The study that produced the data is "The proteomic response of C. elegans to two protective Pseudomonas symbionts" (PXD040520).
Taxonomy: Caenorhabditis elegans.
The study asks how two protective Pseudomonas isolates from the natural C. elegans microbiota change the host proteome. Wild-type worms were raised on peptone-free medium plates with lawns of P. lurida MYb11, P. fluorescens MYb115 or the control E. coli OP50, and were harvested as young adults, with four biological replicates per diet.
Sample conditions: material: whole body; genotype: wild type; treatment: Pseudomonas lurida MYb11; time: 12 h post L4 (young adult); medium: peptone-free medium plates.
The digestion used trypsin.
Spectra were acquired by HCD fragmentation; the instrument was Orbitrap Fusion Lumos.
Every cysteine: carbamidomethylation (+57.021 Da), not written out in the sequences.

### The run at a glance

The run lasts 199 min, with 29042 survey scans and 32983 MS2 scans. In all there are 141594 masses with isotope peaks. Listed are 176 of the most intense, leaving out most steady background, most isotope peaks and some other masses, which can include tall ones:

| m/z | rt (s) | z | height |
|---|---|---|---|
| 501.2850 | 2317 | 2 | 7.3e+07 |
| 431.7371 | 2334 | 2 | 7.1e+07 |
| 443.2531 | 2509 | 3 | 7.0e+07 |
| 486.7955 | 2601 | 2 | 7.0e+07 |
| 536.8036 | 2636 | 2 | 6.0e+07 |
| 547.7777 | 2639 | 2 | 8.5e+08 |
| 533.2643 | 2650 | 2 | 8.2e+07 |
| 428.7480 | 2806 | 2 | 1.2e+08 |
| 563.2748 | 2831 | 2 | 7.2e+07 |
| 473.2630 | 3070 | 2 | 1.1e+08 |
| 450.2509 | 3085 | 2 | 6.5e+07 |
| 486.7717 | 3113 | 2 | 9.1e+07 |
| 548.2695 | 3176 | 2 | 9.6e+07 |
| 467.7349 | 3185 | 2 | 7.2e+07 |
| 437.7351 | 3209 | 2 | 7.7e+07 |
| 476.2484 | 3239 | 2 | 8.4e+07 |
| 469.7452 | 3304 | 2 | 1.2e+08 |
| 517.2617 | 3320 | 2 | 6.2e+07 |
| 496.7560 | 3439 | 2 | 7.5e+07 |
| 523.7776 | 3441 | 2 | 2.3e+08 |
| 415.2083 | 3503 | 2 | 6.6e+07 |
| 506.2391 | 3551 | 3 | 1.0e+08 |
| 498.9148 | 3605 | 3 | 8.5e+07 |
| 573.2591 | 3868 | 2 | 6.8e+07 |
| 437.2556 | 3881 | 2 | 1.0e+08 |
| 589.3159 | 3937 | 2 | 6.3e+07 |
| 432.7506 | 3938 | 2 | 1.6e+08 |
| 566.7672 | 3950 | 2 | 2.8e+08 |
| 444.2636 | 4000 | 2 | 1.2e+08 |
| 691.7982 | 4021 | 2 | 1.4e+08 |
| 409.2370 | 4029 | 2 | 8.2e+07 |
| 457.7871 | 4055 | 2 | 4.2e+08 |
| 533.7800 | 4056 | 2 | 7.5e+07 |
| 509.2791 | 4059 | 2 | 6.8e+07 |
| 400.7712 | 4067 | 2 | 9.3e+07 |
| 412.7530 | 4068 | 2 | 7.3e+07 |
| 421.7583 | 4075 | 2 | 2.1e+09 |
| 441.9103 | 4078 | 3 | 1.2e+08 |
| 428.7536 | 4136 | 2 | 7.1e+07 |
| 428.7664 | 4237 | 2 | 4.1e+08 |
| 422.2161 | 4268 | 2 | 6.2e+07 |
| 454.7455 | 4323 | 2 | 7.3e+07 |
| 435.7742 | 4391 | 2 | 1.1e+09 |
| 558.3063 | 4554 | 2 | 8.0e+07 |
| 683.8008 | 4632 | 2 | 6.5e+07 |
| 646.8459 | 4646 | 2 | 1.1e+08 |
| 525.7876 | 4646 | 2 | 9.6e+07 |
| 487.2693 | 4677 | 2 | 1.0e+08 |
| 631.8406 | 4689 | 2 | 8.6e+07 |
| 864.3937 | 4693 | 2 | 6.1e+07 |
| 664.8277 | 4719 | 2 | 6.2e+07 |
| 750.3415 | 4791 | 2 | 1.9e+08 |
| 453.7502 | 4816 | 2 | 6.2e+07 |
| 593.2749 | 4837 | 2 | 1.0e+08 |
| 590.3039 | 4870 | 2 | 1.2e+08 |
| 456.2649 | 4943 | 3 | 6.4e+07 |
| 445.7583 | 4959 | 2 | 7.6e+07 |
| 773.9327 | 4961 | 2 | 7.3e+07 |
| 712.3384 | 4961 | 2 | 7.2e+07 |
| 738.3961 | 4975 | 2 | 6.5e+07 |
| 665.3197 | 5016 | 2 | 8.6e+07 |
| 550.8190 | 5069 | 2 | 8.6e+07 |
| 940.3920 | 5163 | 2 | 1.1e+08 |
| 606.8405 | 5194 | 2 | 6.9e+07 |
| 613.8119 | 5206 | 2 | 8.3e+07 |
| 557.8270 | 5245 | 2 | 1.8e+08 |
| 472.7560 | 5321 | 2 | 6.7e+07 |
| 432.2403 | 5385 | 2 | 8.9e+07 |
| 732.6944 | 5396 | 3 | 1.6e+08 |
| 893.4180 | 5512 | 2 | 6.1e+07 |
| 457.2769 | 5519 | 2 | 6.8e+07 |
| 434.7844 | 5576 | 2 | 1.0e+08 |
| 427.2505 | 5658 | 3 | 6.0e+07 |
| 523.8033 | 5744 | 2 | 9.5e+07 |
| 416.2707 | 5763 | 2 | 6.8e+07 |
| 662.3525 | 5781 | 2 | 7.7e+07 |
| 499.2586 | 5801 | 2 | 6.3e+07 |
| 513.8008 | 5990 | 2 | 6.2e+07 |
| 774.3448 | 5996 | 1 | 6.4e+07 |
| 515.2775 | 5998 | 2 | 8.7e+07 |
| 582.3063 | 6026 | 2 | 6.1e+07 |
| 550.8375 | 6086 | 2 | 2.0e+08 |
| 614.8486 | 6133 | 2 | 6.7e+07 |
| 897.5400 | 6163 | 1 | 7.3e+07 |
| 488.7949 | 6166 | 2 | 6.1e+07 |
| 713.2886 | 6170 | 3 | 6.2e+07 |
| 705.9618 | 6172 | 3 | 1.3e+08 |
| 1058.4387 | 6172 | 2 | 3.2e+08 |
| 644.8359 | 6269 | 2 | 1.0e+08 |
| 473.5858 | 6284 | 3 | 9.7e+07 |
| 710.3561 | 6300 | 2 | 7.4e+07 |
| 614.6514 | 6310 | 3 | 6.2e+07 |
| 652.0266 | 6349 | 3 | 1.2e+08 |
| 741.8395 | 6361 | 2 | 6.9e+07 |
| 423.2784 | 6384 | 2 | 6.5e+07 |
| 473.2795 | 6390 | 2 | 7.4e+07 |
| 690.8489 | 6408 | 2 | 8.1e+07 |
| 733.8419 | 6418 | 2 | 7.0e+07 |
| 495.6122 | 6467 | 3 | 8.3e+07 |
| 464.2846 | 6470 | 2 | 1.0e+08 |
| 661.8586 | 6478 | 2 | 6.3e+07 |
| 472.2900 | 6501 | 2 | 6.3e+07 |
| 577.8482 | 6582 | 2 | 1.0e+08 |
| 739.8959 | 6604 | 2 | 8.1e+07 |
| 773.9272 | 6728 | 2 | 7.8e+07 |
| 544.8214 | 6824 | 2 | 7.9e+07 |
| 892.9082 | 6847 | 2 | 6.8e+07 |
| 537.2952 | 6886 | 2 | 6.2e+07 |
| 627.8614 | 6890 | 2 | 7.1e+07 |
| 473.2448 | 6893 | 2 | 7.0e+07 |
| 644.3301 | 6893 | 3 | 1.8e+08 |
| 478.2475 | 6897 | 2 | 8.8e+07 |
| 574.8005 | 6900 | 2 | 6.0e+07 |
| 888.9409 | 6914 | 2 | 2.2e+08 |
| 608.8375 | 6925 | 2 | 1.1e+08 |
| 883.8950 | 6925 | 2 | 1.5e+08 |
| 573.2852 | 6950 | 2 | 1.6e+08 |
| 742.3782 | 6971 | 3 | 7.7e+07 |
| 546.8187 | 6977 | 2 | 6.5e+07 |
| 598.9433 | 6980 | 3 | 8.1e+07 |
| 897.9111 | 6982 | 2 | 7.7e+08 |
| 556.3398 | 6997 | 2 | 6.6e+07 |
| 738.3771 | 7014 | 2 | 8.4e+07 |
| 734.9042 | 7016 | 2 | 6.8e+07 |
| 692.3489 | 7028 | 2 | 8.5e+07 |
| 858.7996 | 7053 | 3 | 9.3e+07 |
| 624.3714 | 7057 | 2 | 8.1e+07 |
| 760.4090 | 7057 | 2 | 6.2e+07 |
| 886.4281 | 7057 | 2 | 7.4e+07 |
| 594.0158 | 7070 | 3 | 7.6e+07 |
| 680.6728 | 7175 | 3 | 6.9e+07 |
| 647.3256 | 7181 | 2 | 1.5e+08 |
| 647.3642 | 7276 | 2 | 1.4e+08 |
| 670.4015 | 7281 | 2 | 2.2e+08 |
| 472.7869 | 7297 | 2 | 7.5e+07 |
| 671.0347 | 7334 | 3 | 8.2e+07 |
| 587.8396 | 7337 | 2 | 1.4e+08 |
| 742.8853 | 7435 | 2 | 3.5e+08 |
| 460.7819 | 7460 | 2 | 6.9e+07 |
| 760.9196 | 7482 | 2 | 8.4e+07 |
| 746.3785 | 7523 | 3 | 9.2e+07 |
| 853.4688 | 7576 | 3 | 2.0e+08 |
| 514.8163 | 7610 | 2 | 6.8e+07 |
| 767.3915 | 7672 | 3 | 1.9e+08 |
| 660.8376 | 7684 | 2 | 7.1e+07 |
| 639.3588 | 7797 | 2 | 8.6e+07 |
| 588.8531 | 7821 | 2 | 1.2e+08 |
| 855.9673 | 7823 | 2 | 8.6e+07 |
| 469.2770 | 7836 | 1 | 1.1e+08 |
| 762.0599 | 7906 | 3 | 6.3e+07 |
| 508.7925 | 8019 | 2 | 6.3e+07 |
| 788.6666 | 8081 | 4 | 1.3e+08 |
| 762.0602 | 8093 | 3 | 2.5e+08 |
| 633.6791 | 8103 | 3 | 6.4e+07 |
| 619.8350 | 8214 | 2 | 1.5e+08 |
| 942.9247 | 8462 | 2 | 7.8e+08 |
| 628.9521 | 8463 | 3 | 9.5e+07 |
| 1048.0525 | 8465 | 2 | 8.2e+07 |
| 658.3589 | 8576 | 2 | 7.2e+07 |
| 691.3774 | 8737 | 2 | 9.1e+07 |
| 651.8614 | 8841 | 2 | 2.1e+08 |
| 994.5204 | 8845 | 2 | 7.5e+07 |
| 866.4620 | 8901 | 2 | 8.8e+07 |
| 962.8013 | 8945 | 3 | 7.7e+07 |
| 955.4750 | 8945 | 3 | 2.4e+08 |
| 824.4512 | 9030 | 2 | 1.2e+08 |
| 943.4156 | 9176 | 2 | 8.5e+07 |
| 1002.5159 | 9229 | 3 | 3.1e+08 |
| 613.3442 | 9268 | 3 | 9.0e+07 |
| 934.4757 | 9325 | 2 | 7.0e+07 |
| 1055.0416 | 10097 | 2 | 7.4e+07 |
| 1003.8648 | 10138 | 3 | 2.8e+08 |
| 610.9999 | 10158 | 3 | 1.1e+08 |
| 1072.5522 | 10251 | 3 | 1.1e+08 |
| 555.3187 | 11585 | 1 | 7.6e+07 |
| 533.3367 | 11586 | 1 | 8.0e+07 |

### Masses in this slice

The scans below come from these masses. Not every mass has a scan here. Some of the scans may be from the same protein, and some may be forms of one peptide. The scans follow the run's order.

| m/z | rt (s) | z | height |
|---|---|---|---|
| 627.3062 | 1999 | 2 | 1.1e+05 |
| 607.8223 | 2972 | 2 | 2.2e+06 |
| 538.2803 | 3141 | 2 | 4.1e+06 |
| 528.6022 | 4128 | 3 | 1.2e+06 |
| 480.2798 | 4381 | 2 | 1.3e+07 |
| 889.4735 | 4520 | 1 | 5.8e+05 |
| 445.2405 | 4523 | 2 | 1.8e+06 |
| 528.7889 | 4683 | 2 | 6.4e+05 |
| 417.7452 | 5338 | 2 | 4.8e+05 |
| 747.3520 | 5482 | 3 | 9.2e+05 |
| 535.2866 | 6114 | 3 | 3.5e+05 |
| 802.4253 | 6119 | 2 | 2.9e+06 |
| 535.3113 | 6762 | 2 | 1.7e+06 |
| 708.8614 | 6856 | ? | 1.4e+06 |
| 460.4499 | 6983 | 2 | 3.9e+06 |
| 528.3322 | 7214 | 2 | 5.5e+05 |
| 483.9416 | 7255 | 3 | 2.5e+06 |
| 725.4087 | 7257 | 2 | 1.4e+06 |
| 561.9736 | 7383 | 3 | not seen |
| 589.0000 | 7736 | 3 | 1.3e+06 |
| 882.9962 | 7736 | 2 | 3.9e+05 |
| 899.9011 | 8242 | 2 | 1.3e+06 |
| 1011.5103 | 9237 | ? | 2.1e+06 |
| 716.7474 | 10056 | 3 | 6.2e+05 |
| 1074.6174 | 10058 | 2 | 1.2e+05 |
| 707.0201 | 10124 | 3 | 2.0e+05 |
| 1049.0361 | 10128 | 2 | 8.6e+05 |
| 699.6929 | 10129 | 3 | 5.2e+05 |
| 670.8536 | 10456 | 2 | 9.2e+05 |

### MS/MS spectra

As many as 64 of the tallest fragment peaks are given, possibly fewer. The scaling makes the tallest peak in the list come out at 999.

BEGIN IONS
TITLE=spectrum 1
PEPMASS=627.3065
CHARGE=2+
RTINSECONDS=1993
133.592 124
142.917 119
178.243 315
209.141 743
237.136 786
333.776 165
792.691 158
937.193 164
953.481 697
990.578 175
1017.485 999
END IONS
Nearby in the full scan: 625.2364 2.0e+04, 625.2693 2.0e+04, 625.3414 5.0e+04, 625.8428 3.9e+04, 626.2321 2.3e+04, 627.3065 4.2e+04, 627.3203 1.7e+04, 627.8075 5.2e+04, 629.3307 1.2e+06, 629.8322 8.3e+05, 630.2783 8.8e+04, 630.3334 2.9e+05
What it could be:
* HVPLDQM[Oxidation]QNR (60%)
Peak identities: a2 209.141 | b2 237.136 | y8-CH4SO 953.481 | y8 1017.485

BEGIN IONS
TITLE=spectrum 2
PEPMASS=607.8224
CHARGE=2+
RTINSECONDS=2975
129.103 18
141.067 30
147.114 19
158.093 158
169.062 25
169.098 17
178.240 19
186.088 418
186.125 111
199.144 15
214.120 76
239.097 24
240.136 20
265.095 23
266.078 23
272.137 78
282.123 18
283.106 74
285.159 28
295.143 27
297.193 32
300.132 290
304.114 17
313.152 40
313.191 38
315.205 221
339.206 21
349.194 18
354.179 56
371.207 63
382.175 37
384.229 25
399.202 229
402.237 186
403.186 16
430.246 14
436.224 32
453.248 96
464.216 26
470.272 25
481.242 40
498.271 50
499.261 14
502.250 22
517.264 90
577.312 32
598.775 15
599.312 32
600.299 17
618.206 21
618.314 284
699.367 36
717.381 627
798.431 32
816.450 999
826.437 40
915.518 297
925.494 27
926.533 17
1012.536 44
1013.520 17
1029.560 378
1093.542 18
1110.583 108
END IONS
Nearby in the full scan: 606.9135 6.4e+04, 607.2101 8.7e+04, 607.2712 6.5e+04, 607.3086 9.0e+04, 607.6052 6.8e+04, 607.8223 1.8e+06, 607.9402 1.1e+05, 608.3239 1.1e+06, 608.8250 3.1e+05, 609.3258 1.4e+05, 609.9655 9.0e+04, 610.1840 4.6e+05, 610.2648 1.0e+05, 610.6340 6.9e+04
What it could be:
* NANVVVTDSPAK (99%)
Peak identities: y1-H2O 129.103 | y1 147.114 | a2 158.093 | b2-NH3 169.062 | internal-PA 169.098 | b2 186.088 | internal-NV-CO 186.125 | internal-VV 199.144 | internal-NV 214.120 | a3 272.137 | b3-H2O 282.123 | b3-NH3 283.106 | internal-ANV 285.159 | y3-H2O 297.193 | b3 300.132 | internal-TDS 304.114 | internal-NVV 313.191 | y3 315.205 | a4 371.207 | b4-NH3 382.175 | y4-H2O 384.229 | b4 399.202 | y4 402.237 | internal-VTDS 403.186 | a5 470.272 | b5-NH3 481.242 | b5 498.271 | y5 517.264 | p-NH3(2+) 599.312 | y6-H2O 600.299 | y6 618.314 | y7-H2O 699.367 | y7 717.381 | y8 816.450 | y9 915.518 | y10-NH3 1012.536 | y10 1029.560

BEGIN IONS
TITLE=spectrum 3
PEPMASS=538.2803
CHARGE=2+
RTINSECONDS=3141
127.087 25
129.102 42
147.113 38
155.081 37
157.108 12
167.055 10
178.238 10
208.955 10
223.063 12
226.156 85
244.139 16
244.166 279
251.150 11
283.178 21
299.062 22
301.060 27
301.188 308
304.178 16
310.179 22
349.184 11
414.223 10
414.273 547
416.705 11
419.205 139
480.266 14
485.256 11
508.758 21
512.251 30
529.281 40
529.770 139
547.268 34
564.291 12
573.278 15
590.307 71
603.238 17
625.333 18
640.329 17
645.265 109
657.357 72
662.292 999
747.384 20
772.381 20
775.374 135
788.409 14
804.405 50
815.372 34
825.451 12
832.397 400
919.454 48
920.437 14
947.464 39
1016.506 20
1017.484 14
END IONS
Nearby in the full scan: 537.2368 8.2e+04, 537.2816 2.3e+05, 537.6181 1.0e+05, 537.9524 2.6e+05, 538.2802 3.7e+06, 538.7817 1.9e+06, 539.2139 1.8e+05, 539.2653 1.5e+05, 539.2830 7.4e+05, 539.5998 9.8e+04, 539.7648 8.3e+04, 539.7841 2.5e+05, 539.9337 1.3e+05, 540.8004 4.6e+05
What it could be:
* RFDQDIGPK (99%)
Peak identities: internal-GP-CO 127.087 | y1-H2O 129.102 | y1 147.113 | internal-GP 155.081 | y2-H2O 226.156 | y2 244.166 | y3-H2O 283.178 | y3 301.188 | b2 304.178 | y4 414.273 | b7(2+) 416.705 | b3 419.205 | p-H2O(2+) 529.281 | p-NH3(2+) 529.770 | b4 547.268 | y6-NH3 640.329 | b5-NH3 645.265 | y6 657.357 | b5 662.292 | a6 747.384 | y7 772.381 | b6 775.374 | a7 804.405 | b7-NH3 815.372 | b7 832.397 | y8 919.454

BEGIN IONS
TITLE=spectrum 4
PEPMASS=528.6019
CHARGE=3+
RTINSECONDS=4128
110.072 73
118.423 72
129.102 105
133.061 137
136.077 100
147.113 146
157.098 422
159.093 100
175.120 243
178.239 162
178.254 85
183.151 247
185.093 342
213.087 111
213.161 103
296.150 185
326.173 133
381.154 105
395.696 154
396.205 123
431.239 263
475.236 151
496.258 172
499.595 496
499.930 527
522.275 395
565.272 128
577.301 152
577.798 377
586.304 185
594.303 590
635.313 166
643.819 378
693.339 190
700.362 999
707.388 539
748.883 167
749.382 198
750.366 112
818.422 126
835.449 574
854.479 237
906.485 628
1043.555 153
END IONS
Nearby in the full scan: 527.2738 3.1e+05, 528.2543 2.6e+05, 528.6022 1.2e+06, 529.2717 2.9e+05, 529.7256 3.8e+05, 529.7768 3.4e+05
What it could be:
* SPLDQHAQLYQQR (99%)
Peak identities: imm(H) 110.072 | imm(Y) 136.077 | a2 157.098 | y1 175.120 | b2 185.093 | internal-PLD 326.173 | internal-DQH 381.154 | y3 431.239 | y12(3+) 499.595 | y12(3+) 13C 499.930 | y8(2+) 522.275 | y9-NH3(2+) 577.798 | y9(2+) 586.304 | y4 594.303 | y10(2+) 643.819 | y11(2+) 700.362 | y5 707.388 | y12(2+) 748.883 | y12(2+) 13C 749.382 | y6-NH3 818.422 | y6 835.449 | y7 906.485

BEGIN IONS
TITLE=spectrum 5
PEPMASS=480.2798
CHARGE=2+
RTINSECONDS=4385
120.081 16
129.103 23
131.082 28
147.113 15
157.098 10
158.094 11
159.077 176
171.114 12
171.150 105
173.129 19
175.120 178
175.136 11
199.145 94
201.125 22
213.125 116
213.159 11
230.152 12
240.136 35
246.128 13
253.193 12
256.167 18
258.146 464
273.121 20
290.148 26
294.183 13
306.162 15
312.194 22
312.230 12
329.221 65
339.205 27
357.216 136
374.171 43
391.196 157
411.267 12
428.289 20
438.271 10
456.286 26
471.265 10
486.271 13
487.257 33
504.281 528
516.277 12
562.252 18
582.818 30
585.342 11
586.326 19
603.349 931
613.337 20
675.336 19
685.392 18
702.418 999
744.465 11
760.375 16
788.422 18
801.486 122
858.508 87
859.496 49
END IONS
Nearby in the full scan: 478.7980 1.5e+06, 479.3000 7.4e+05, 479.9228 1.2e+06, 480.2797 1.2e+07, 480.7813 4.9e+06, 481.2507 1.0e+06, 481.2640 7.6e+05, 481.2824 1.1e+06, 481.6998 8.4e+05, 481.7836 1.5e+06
What it could be:
* TGVVVLTDR (99%)
Peak identities: internal-GV-CO 129.103 | a2 131.082 | internal-GV 157.098 | y1-NH3 158.094 | b2 159.077 | internal-VV-CO 171.150 | y1 175.120 | internal-VV 199.145 | internal-VL 213.159 | a3 230.152 | b3-H2O 240.136 | internal-GVV 256.167 | b3 258.146 | y2-NH3 273.121 | y2 290.148 | internal-VVL 312.230 | a4 329.221 | b4-H2O 339.205 | b4 357.216 | y3-NH3 374.171 | y3 391.196 | a5 428.289 | b5-H2O 438.271 | b5 456.286 | y4-H2O 486.271 | y4-NH3 487.257 | y4 504.281 | y5-H2O 585.342 | y5-NH3 586.326 | y5 603.349 | y6-NH3 685.392 | y6 702.418 | y7 801.486 | y8 858.508

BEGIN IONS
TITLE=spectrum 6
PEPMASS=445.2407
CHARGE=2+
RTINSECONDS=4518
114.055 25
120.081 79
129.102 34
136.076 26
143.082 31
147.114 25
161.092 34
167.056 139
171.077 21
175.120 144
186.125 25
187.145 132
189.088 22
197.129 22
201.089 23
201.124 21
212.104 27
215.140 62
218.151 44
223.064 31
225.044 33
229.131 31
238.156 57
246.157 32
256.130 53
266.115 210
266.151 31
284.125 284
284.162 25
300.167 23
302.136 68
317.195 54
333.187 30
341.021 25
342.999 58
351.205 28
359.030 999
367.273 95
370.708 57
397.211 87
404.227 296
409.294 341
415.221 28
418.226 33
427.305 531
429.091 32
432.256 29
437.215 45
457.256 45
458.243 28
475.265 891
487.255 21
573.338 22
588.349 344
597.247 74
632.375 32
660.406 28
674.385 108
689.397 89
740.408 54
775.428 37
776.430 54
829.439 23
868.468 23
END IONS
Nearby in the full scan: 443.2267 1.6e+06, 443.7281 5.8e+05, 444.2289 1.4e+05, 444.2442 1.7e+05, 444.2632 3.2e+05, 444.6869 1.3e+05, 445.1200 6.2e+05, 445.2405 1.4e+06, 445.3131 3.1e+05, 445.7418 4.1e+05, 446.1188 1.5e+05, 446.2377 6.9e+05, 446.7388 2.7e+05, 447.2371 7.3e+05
What it could be:
* [Acetyl]-ASTLASAAR (99%)
Peak identities: b1 114.055 | y1 175.120 | b2 201.089 | y2-NH3 229.131 | y2 246.157 | b3-H2O 284.125 | y3-NH3 300.167 | b3 302.136 | y3 317.195 | b4-H2O 397.211 | y4 404.227 | b4 415.221 | y5-H2O 457.256 | y5-NH3 458.243 | y5 475.265 | y6 588.349 | y7 689.397 | y8 776.430

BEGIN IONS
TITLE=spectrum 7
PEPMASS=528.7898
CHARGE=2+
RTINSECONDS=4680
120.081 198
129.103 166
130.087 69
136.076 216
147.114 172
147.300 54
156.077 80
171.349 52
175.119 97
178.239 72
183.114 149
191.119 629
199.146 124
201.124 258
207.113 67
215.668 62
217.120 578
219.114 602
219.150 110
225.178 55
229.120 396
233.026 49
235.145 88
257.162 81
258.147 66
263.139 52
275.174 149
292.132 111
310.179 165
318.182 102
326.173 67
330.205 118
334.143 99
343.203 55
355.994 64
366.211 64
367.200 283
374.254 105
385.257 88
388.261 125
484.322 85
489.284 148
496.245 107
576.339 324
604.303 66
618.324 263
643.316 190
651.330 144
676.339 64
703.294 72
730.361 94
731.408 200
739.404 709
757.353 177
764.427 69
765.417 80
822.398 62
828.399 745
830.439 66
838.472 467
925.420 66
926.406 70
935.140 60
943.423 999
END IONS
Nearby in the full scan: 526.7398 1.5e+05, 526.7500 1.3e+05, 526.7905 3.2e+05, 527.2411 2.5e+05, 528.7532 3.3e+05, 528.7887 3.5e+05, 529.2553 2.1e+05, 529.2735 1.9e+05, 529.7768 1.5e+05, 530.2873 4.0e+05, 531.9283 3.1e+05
What it could be:
* AFVYSTIQK (99%)
Peak identities: imm(F) 120.081 | y1-H2O 129.103 | y1-NH3 130.087 | imm(Y) 136.076 | y1 147.114 | a2 191.119 | b2 219.114 | y2-H2O 257.162 | y2-NH3 258.147 | y2 275.174 | b3 318.182 | internal-TIQ 343.203 | y3 388.261 | y5 576.339 | y6 739.404 | y7 838.472
Another precursor seems to contribute: IDANFEGYK/2 at m/z 528.75, with b2 229.120 | y2 310.179 | y3 367.200 | y4 496.245 | y5 643.316 | y6 757.353 | y7 828.399 | y8 943.423

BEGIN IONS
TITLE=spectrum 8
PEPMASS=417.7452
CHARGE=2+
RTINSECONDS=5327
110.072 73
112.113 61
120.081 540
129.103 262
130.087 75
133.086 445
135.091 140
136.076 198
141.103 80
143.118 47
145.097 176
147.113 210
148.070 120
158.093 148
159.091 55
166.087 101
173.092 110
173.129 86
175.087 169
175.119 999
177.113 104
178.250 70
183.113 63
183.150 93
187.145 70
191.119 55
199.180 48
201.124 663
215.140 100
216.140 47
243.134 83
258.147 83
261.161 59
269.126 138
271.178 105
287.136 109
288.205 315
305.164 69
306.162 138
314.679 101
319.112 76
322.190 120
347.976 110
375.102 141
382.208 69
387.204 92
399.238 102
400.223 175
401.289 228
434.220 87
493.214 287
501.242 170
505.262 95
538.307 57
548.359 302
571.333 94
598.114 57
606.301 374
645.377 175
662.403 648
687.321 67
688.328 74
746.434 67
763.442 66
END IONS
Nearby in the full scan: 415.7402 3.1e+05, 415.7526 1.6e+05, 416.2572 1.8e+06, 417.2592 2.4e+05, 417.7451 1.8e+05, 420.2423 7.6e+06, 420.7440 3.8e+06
What it could be:
* ATNFLLR (99%)
Peak identities: imm(F) 120.081 | a2 145.097 | y1-NH3 158.093 | b2 173.092 | y1 175.119 | b3-H2O 269.126 | y2-NH3 271.178 | b3 287.136 | y2 288.205 | y3 401.289 | y4 548.359 | y5-NH3 645.377 | y5 662.403 | y6 763.442

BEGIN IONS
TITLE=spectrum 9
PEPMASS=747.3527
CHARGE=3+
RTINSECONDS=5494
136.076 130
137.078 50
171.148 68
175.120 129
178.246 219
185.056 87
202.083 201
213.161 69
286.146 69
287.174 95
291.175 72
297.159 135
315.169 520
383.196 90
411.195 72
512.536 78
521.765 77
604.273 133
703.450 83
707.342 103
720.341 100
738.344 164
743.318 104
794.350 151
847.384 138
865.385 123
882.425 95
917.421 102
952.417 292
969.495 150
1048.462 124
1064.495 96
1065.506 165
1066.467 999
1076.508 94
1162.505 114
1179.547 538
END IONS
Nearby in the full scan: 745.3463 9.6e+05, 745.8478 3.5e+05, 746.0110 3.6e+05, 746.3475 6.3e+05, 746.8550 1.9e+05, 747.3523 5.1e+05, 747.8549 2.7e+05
What it could be: unassigned

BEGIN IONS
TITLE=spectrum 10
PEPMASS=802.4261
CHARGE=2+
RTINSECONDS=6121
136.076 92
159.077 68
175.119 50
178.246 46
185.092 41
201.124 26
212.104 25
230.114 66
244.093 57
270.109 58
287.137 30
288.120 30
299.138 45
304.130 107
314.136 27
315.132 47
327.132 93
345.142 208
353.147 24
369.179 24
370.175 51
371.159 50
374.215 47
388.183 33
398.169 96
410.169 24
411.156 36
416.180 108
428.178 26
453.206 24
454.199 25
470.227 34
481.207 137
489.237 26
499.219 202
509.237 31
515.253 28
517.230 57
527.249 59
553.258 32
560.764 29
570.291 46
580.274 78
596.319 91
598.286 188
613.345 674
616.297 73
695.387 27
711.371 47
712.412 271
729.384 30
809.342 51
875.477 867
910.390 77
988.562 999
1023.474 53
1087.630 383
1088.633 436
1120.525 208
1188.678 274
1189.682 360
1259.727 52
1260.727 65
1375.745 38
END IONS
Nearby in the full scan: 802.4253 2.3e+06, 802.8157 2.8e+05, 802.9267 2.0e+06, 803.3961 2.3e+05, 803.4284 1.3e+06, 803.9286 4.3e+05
What it could be:
* TGADATVIYVPAAGAAR (99%)
Peak identities: imm(Y) 136.076 | b2 159.077 | y1 175.119 | internal-TV 201.124 | b3-H2O 212.104 | b3 230.114 | internal-GAD 244.093 | internal-DAT-H2O 270.109 | internal-DAT 288.120 | internal-GADA 315.132 | b4-H2O 327.132 | b4 345.142 | y4 374.215 | a5 388.183 | b5-H2O 398.169 | b5 416.180 | b6-H2O 499.219 | b6 517.230 | y7-NH3 596.319 | b7-H2O 598.286 | y7 613.345 | b7 616.297 | y8-NH3 695.387 | b8-H2O 711.371 | y8 712.412 | b8 729.384 | y9 875.477 | y10 988.562 | y11 1087.630 | y11 13C 1088.633 | y12 1188.678 | y12 13C 1189.682 | y13 1259.727 | y13 13C 1260.727

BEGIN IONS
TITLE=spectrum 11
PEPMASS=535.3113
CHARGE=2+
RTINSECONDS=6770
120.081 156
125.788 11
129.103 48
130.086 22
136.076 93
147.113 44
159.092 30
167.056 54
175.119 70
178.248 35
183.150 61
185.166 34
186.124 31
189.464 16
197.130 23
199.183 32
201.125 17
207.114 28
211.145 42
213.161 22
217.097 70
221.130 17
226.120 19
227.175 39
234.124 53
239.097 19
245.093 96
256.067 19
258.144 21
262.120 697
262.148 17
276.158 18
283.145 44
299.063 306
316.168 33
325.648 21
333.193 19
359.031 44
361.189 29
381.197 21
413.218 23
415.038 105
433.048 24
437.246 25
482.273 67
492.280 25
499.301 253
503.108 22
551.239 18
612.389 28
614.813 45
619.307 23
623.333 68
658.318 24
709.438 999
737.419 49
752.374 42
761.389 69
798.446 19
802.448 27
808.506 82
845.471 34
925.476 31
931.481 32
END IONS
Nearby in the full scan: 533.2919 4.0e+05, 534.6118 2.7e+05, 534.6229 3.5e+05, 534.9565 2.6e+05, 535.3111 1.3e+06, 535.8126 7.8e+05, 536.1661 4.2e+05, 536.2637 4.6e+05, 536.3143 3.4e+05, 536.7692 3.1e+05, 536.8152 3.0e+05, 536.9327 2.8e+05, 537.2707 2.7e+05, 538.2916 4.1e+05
What it could be:
* FNVPIPQVR (99%)
Peak identities: imm(F) 120.081 | y1 175.119 | internal-PI-CO 183.150 | internal-VP 197.130 | internal-PI 211.145 | internal-PQ 226.120 | a2 234.124 | b2-NH3 245.093 | b2 262.120 | a3 333.193 | b3 361.189 | y4-NH3 482.273 | y4 499.301 | y5 612.389 | y6 709.438 | y7 808.506

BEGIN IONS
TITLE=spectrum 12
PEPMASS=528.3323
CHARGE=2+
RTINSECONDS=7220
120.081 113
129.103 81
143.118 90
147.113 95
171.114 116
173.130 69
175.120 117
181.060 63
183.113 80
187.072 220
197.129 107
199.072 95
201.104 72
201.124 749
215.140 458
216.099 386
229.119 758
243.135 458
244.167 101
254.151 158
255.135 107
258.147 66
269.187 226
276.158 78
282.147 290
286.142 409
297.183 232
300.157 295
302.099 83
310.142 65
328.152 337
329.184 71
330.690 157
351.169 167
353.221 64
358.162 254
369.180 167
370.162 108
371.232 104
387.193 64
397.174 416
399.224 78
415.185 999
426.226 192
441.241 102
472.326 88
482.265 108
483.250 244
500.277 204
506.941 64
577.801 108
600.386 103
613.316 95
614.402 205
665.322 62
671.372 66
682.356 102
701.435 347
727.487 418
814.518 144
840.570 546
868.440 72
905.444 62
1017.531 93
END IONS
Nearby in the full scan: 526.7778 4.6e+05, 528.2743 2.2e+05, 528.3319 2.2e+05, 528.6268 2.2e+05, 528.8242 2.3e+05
What it could be:
* SQILNVILR (90%)
Peak identities: y1 175.120 | b2-NH3 199.072 | b2 216.099 | b3 329.184 | y5 614.402 | y6 727.487 | y7 840.570
Another precursor seems to contribute: ELITQILAR/2 at m/z 528.82, with b2 243.135 | y4 472.326 | y5 600.386 | y6 701.435 | y7 814.518

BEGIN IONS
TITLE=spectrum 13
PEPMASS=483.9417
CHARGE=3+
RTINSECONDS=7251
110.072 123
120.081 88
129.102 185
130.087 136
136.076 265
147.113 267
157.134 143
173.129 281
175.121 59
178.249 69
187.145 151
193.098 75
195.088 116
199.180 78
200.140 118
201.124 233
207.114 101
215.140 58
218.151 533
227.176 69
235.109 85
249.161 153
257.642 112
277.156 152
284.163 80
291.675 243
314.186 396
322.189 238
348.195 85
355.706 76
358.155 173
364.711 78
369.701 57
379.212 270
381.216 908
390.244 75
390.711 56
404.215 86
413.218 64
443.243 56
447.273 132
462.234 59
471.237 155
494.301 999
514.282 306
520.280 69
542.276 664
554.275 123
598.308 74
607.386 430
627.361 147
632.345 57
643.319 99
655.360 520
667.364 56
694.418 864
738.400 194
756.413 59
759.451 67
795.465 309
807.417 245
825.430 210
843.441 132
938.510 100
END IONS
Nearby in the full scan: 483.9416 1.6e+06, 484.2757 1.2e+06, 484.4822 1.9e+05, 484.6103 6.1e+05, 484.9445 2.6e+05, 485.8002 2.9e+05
What it could be:
* ALHGYLTSLLYAK (99%)
Peak identities: imm(H) 110.072 | y1-H2O 129.102 | y1-NH3 130.087 | imm(Y) 136.076 | y1 147.113 | a2 157.134 | internal-LT-CO 187.145 | internal-HG 195.088 | internal-LL-CO 199.180 | y2-H2O 200.140 | y2-NH3 201.124 | internal-YA-CO 207.114 | internal-LT 215.140 | y2 218.151 | internal-LL 227.176 | internal-YA 235.109 | internal-YL-CO 249.161 | internal-YL 277.156 | b3 322.189 | internal-LYA 348.195 | internal-HGY 358.155 | b7-H2O(2+) 369.701 | b4 379.212 | y3 381.216 | internal-LLY 390.244 | b8-H2O(2+) 413.218 | internal-LHGY 471.237 | y4 494.301 | a5 514.282 | b5 542.276 | y5 607.386 | a6 627.361 | b6 655.360 | y6 694.418 | b7-H2O 738.400 | b7 756.413 | y7 795.465 | b8-H2O 825.430 | b8 843.441 | b9-H2O 938.510

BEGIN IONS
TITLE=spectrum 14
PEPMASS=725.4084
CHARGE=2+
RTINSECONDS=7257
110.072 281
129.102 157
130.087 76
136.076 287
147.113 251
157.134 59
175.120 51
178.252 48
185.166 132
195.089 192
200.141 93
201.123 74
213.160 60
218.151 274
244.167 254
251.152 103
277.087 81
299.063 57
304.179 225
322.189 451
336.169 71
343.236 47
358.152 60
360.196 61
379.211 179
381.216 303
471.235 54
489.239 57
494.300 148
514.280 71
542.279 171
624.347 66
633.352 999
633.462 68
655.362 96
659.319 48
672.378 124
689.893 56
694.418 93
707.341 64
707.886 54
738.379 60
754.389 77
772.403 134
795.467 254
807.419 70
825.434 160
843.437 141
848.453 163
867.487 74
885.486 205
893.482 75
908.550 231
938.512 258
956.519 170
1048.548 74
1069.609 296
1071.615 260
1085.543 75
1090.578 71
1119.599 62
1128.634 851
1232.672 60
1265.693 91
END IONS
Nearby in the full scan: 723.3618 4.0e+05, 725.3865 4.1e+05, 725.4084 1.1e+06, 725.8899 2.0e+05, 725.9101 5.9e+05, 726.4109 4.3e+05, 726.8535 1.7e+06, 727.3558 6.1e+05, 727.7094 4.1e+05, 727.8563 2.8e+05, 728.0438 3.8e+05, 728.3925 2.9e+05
The same neutral mass as scan 13, in a different charge state and at about the same time. Recurring here: that scan's b6, b8, y1, y2, y3, y4, y6 and y7.
What it could be:
* ALHGYLTSLLYAK (99%)
Peak identities: imm(H) 110.072 | y1-H2O 129.102 | y1-NH3 130.087 | imm(Y) 136.076 | y1 147.113 | a2 157.134 | internal-HG 195.089 | y2-H2O 200.141 | y2-NH3 201.123 | y2 218.151 | internal-LH 251.152 | b3-H2O 304.179 | b3 322.189 | internal-HGY 358.152 | b4 379.211 | y3 381.216 | internal-LHGY 471.235 | y4 494.300 | a5 514.280 | b5 542.279 | y11-H2O(2+) 624.347 | y11(2+) 633.352 | b6 655.362 | y12(2+) 689.893 | y6 694.418 | y7 795.467 | b8-H2O 825.434 | b8 843.437 | y8 908.550 | b9-H2O 938.512 | b9 956.519 | b10 1069.609 | y9 1071.615 | y10 1128.634 | b11 1232.672 | y11 1265.693

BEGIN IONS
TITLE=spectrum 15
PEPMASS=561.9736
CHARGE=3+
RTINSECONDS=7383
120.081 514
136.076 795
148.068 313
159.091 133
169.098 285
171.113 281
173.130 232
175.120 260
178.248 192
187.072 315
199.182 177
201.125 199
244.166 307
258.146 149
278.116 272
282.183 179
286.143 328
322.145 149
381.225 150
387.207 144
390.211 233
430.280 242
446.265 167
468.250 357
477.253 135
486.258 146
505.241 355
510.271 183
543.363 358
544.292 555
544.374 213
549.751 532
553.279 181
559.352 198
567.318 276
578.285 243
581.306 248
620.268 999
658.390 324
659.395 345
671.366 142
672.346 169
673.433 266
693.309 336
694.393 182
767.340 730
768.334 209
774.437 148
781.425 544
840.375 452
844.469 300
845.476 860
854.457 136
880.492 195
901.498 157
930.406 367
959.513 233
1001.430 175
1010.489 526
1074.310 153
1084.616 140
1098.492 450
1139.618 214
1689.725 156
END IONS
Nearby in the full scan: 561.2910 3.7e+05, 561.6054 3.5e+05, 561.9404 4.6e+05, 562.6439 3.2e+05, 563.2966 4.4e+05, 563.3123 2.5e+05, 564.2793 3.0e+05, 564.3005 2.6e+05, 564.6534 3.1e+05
What it could be:
* LGNFLSATVSLAEHPK (90%)
Peak identities: imm(F) 120.081 | b2 171.113 | y2 244.166 | y3 381.225 | y4 510.271 | y5 581.306 | y6 694.393 | y7 781.425 | y8 880.492 | y11 1139.618

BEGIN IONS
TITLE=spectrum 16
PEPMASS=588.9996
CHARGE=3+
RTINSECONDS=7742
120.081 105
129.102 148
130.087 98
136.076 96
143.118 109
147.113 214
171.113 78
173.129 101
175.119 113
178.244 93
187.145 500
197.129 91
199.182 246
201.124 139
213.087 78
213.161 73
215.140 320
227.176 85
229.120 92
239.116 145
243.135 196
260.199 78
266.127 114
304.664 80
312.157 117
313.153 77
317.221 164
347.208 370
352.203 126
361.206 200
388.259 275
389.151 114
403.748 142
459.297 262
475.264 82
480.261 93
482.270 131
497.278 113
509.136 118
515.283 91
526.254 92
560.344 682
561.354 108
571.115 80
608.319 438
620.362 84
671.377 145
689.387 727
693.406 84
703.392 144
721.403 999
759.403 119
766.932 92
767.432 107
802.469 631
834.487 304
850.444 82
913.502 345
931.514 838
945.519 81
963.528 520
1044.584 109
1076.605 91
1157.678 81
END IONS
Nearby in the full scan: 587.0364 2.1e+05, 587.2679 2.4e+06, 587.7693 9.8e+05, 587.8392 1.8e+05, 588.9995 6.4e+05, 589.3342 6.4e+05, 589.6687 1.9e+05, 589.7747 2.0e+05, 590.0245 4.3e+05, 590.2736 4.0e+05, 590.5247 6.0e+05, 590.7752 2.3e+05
What it could be:
* TLQHQLIELETAAGIK (99%)
Peak identities: y1-H2O 129.102 | y1-NH3 130.087 | internal-GI-CO 143.118 | y1 147.113 | internal-GI 171.113 | a2 187.145 | b2-H2O 197.129 | internal-LI-CO 199.182 | b2 215.140 | internal-LI 227.176 | internal-IE 243.135 | y2 260.199 | internal-QH 266.127 | b5(2+) 304.664 | y3 317.221 | b6-H2O(2+) 352.203 | b6(2+) 361.206 | y4 388.259 | y5 459.297 | b4 480.261 | b8(2+) 482.270 | y6 560.344 | b5 608.319 | y7-H2O 671.377 | y7 689.387 | a6 693.406 | b6-H2O 703.392 | b6 721.403 | y14-H2O(2+) 766.932 | y14-NH3(2+) 767.432 | y8 802.469 | b7 834.487 | y9-H2O 913.502 | y9 931.514 | b8-H2O 945.519 | b8 963.528 | b9 1076.605 | y11 1157.678

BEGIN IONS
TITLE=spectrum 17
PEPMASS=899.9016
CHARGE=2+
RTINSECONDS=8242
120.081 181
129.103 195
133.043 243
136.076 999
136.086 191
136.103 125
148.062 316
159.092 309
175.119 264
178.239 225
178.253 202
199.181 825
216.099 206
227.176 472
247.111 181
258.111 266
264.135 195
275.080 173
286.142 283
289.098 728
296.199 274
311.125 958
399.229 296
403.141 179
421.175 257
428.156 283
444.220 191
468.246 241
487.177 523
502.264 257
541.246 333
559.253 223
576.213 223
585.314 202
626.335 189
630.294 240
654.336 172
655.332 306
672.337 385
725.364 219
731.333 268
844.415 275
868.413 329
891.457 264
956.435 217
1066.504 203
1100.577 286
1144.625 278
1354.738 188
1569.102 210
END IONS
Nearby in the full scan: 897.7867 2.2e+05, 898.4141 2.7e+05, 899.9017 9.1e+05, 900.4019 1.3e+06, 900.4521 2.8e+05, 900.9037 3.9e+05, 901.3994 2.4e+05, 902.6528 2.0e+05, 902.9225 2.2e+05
What it could be:
* IIGDWSIAETNCQYE (90%)
Peak identities: imm(C(cam)) 133.043 | imm(Y) 136.076 | y1 148.062 | imm(W) 159.092 | a2 199.181 | b2 227.176 | internal-IGD 286.142 | y2 311.125 | b4 399.229 | internal-NCQ 403.141 | y3-H2O 421.175 | b5 585.314 | b6-H2O 654.336 | b6 672.337

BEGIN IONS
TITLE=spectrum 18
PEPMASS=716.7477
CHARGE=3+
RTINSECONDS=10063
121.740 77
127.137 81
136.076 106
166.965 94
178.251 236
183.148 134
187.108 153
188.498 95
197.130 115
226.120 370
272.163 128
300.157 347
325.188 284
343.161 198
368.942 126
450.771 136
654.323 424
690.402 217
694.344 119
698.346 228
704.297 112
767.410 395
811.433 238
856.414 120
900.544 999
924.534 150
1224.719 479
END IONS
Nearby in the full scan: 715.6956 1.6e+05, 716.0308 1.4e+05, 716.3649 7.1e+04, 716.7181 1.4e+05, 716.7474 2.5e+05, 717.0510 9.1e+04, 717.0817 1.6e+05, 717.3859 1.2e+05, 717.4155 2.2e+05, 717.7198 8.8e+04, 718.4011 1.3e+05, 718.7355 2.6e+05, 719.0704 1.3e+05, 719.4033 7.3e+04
What it could be:
* DVQLQNIIPQVPLSTLLEK (90%)
Peak identities: a2 187.108 | internal-VP 197.130 | internal-PQ 226.120 | internal-PQV 325.188 | b3 343.161 | y8(2+) 450.771 | y6 690.402 | b6 698.346 | b7 811.433 | y8 900.544 | y11 1224.719

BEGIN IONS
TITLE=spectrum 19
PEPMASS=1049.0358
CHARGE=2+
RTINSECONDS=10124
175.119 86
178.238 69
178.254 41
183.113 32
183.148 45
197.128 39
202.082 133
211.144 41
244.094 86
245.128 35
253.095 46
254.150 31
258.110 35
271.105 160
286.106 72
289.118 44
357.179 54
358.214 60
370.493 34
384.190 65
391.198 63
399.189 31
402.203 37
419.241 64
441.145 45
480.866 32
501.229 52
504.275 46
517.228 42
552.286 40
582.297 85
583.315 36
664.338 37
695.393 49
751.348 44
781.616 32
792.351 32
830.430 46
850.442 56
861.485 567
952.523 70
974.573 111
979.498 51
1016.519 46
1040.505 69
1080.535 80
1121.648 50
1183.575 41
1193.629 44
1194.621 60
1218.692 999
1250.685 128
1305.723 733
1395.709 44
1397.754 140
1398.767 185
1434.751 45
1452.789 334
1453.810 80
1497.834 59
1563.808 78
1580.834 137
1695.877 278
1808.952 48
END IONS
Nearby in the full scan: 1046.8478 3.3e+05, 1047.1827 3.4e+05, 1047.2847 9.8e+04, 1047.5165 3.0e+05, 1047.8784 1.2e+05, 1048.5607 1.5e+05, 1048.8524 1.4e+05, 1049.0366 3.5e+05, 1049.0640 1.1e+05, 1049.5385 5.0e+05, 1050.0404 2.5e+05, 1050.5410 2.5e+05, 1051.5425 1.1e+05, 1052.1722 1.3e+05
What it could be:
* NSSIDQFSPFLPFLLSER (99%)
Peak identities: y1 175.119 | internal-LP-CO 183.148 | b2 202.082 | internal-LP 211.144 | internal-DQ 244.094 | internal-PF 245.128 | b3-H2O 271.105 | b3 289.118 | internal-IDQ 357.179 | internal-PFL 358.214 | b4-H2O 384.190 | y3 391.198 | b4 402.203 | y4 504.275 | b5 517.228 | b7 792.351 | y7 861.485 | y8 974.573 | p-NH3(2+) 1040.505 | y9 1121.648 | y10 1218.692 | y11 1305.723 | y12-H2O 1434.751 | y12 1452.789 | y13-NH3 1563.808 | y13 1580.834 | y14 1695.877 | y15 1808.952

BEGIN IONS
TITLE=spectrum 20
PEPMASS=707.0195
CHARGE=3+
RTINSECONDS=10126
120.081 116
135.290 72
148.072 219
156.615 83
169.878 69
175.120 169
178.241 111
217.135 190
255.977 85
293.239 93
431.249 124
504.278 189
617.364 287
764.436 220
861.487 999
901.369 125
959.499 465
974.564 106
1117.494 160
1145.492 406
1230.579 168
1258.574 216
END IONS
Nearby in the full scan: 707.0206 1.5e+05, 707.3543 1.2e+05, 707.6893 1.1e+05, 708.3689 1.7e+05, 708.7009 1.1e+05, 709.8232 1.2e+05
What it could be:
* NSSIDQFSPFLPFLLSER with a sodium ion in place of a proton (+21.982 Da) (unlocalised) (40%)
Peak identities: imm(F) 120.081 | y1 175.120 | y7(2+) 431.249 | y4 504.278 | y5 617.364 | y6 764.436 | y7 861.487 | b8 901.369 | y16(2+) 959.499 | y8 974.564 | a10 1117.494 | b10 1145.492 | a11 1230.579 | b11 1258.574

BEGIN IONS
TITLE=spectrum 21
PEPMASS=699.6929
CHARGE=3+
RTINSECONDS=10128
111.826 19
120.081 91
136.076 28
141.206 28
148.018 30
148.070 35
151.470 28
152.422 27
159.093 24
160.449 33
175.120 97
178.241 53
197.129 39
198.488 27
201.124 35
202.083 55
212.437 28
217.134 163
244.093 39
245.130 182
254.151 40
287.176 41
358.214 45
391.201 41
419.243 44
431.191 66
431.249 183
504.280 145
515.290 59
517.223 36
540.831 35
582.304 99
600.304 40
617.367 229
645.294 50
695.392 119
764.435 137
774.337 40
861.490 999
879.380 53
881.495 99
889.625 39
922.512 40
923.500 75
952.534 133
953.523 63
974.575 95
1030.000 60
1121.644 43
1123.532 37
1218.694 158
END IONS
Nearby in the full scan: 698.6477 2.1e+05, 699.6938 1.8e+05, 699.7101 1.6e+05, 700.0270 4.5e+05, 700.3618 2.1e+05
The same neutral mass as scan 19, at another charge and at about the same time. Recurring here: that scan's b5, y1, y3, y4, y7, y8, y9 and y10.
What it could be:
* NSSIDQFSPFLPFLLSER (99%)
Peak identities: imm(F) 120.081 | y1 175.120 | b2 202.083 | internal-PF-CO 217.134 | internal-DQ 244.093 | internal-PF 245.130 | internal-PFL 358.214 | y3 391.201 | y7(2+) 431.249 | y4 504.280 | b5 517.223 | y5 617.367 | b6 645.294 | y6 764.435 | b7-H2O 774.337 | y7 861.490 | b8 879.380 | y8 974.575 | y9 1121.644 | b10 1123.532 | y10 1218.694
Another precursor seems to contribute: VTAADAAVFGQIASVIYPFR/3 at m/z 699.38, with b2 201.124 | y3 419.243 | y4 582.304 | b7 600.304 | y5 695.392 | y7 881.495 | y8 952.534

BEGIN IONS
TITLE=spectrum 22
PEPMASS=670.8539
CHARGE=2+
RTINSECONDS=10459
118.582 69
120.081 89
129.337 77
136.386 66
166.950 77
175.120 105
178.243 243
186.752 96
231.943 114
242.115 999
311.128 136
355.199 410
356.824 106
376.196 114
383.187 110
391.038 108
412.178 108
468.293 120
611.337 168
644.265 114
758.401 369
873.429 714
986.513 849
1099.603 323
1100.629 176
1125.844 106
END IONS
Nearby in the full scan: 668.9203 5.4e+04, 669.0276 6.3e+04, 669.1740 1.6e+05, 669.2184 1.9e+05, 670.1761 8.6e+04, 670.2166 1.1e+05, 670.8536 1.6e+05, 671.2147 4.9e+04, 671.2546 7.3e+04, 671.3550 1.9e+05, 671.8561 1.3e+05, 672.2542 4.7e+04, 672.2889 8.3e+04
What it could be:
* [Acetyl]-AQIIDFFAAFR (99%)
Peak identities: imm(F) 120.081 | y1 175.120 | b2 242.115 | b3 355.199 | y3-NH3 376.196 | y5 611.337 | y6 758.401 | y7 873.429 | y8 986.513 | y9 1099.603

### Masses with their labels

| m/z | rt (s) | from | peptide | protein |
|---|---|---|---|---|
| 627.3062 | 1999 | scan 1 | HVPLDQM[Oxidation]QNR (uncertain) | mars-1, if the peptide is right |
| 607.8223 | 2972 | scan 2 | NANVVVTDSPAK | sucl-2 |
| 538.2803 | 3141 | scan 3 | RFDQDIGPK | pbs-7 |
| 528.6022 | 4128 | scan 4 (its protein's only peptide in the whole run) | SPLDQHAQLYQQR | Apple domain-containing protein (Q22631) (rests on one peptide) |
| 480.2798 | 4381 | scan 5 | TGVVVLTDR | pbs-7 |
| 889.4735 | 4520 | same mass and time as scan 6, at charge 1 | [Acetyl]-ASTLASAAR | sucl-2 |
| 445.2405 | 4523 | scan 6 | [Acetyl]-ASTLASAAR | sucl-2 |
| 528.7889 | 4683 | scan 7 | AFVYSTIQK | Restriction endonuclease (Q20990) |
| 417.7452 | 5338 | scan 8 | ATNFLLR | taco-1 |
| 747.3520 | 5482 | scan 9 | not assigned | - |
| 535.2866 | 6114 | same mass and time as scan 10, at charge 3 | TGADATVIYVPAAGAAR | sucl-2 |
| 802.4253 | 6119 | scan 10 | TGADATVIYVPAAGAAR | sucl-2 |
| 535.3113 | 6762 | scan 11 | FNVPIPQVR | Ribosome biogenesis protein NSA2 homolog (G5EFH0) |
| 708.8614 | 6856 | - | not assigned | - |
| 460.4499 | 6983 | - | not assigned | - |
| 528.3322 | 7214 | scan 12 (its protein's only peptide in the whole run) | SQILNVILR | mspn-1 (rests on one peptide) |
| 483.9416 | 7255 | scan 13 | ALHGYLTSLLYAK | pbs-7 |
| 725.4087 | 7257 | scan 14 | ALHGYLTSLLYAK | pbs-7 |
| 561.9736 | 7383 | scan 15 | LGNFLSATVSLAEHPK | Restriction endonuclease (Q20990) |
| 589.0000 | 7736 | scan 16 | TLQHQLIELETAAGIK | mars-1 |
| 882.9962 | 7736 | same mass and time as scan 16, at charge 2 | TLQHQLIELETAAGIK | mars-1 |
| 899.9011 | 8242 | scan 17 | IIGDWSIAETNCQYE | pbs-7 |
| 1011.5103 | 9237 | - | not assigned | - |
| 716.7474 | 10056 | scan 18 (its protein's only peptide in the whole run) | DVQLQNIIPQVPLSTLLEK | usp-39 (rests on one peptide) |
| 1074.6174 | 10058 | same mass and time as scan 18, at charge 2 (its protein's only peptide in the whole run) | DVQLQNIIPQVPLSTLLEK | usp-39 (rests on one peptide) |
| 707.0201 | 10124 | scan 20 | NSSIDQFSPFLPFLLSER + a sodium ion in place of a proton (+21.982 Da) (site open) (only a guess) | xpo-2, if the peptide is right |
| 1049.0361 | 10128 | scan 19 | NSSIDQFSPFLPFLLSER | xpo-2 |
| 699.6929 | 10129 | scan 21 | NSSIDQFSPFLPFLLSER | xpo-2 |
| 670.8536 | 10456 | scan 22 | [Acetyl]-AQIIDFFAAFR | Restriction endonuclease (Q20990) |

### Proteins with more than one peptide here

- Scans 2, 6 and 10: 3 peptides of Succinate--CoA ligase [ADP/GDP-forming] subunit alpha, mitochondrial (sucl-2, O02642). These scans cover residues 2-10, 90-106 and 299-310 of its 321 residues.
- Scans 3, 5, 13, 14 and 17: 4 peptides of Proteasome subunit beta (pbs-7, P90868). These scans cover residues 27-35, 85-106 and 222-236 of its 236 residues.
- Scans 7, 15 and 22: 3 peptides of Restriction endonuclease (CELE_F58F9.3, Q20990). These scans cover residues 2-12, 49-64 and 182-190 of its 322 residues.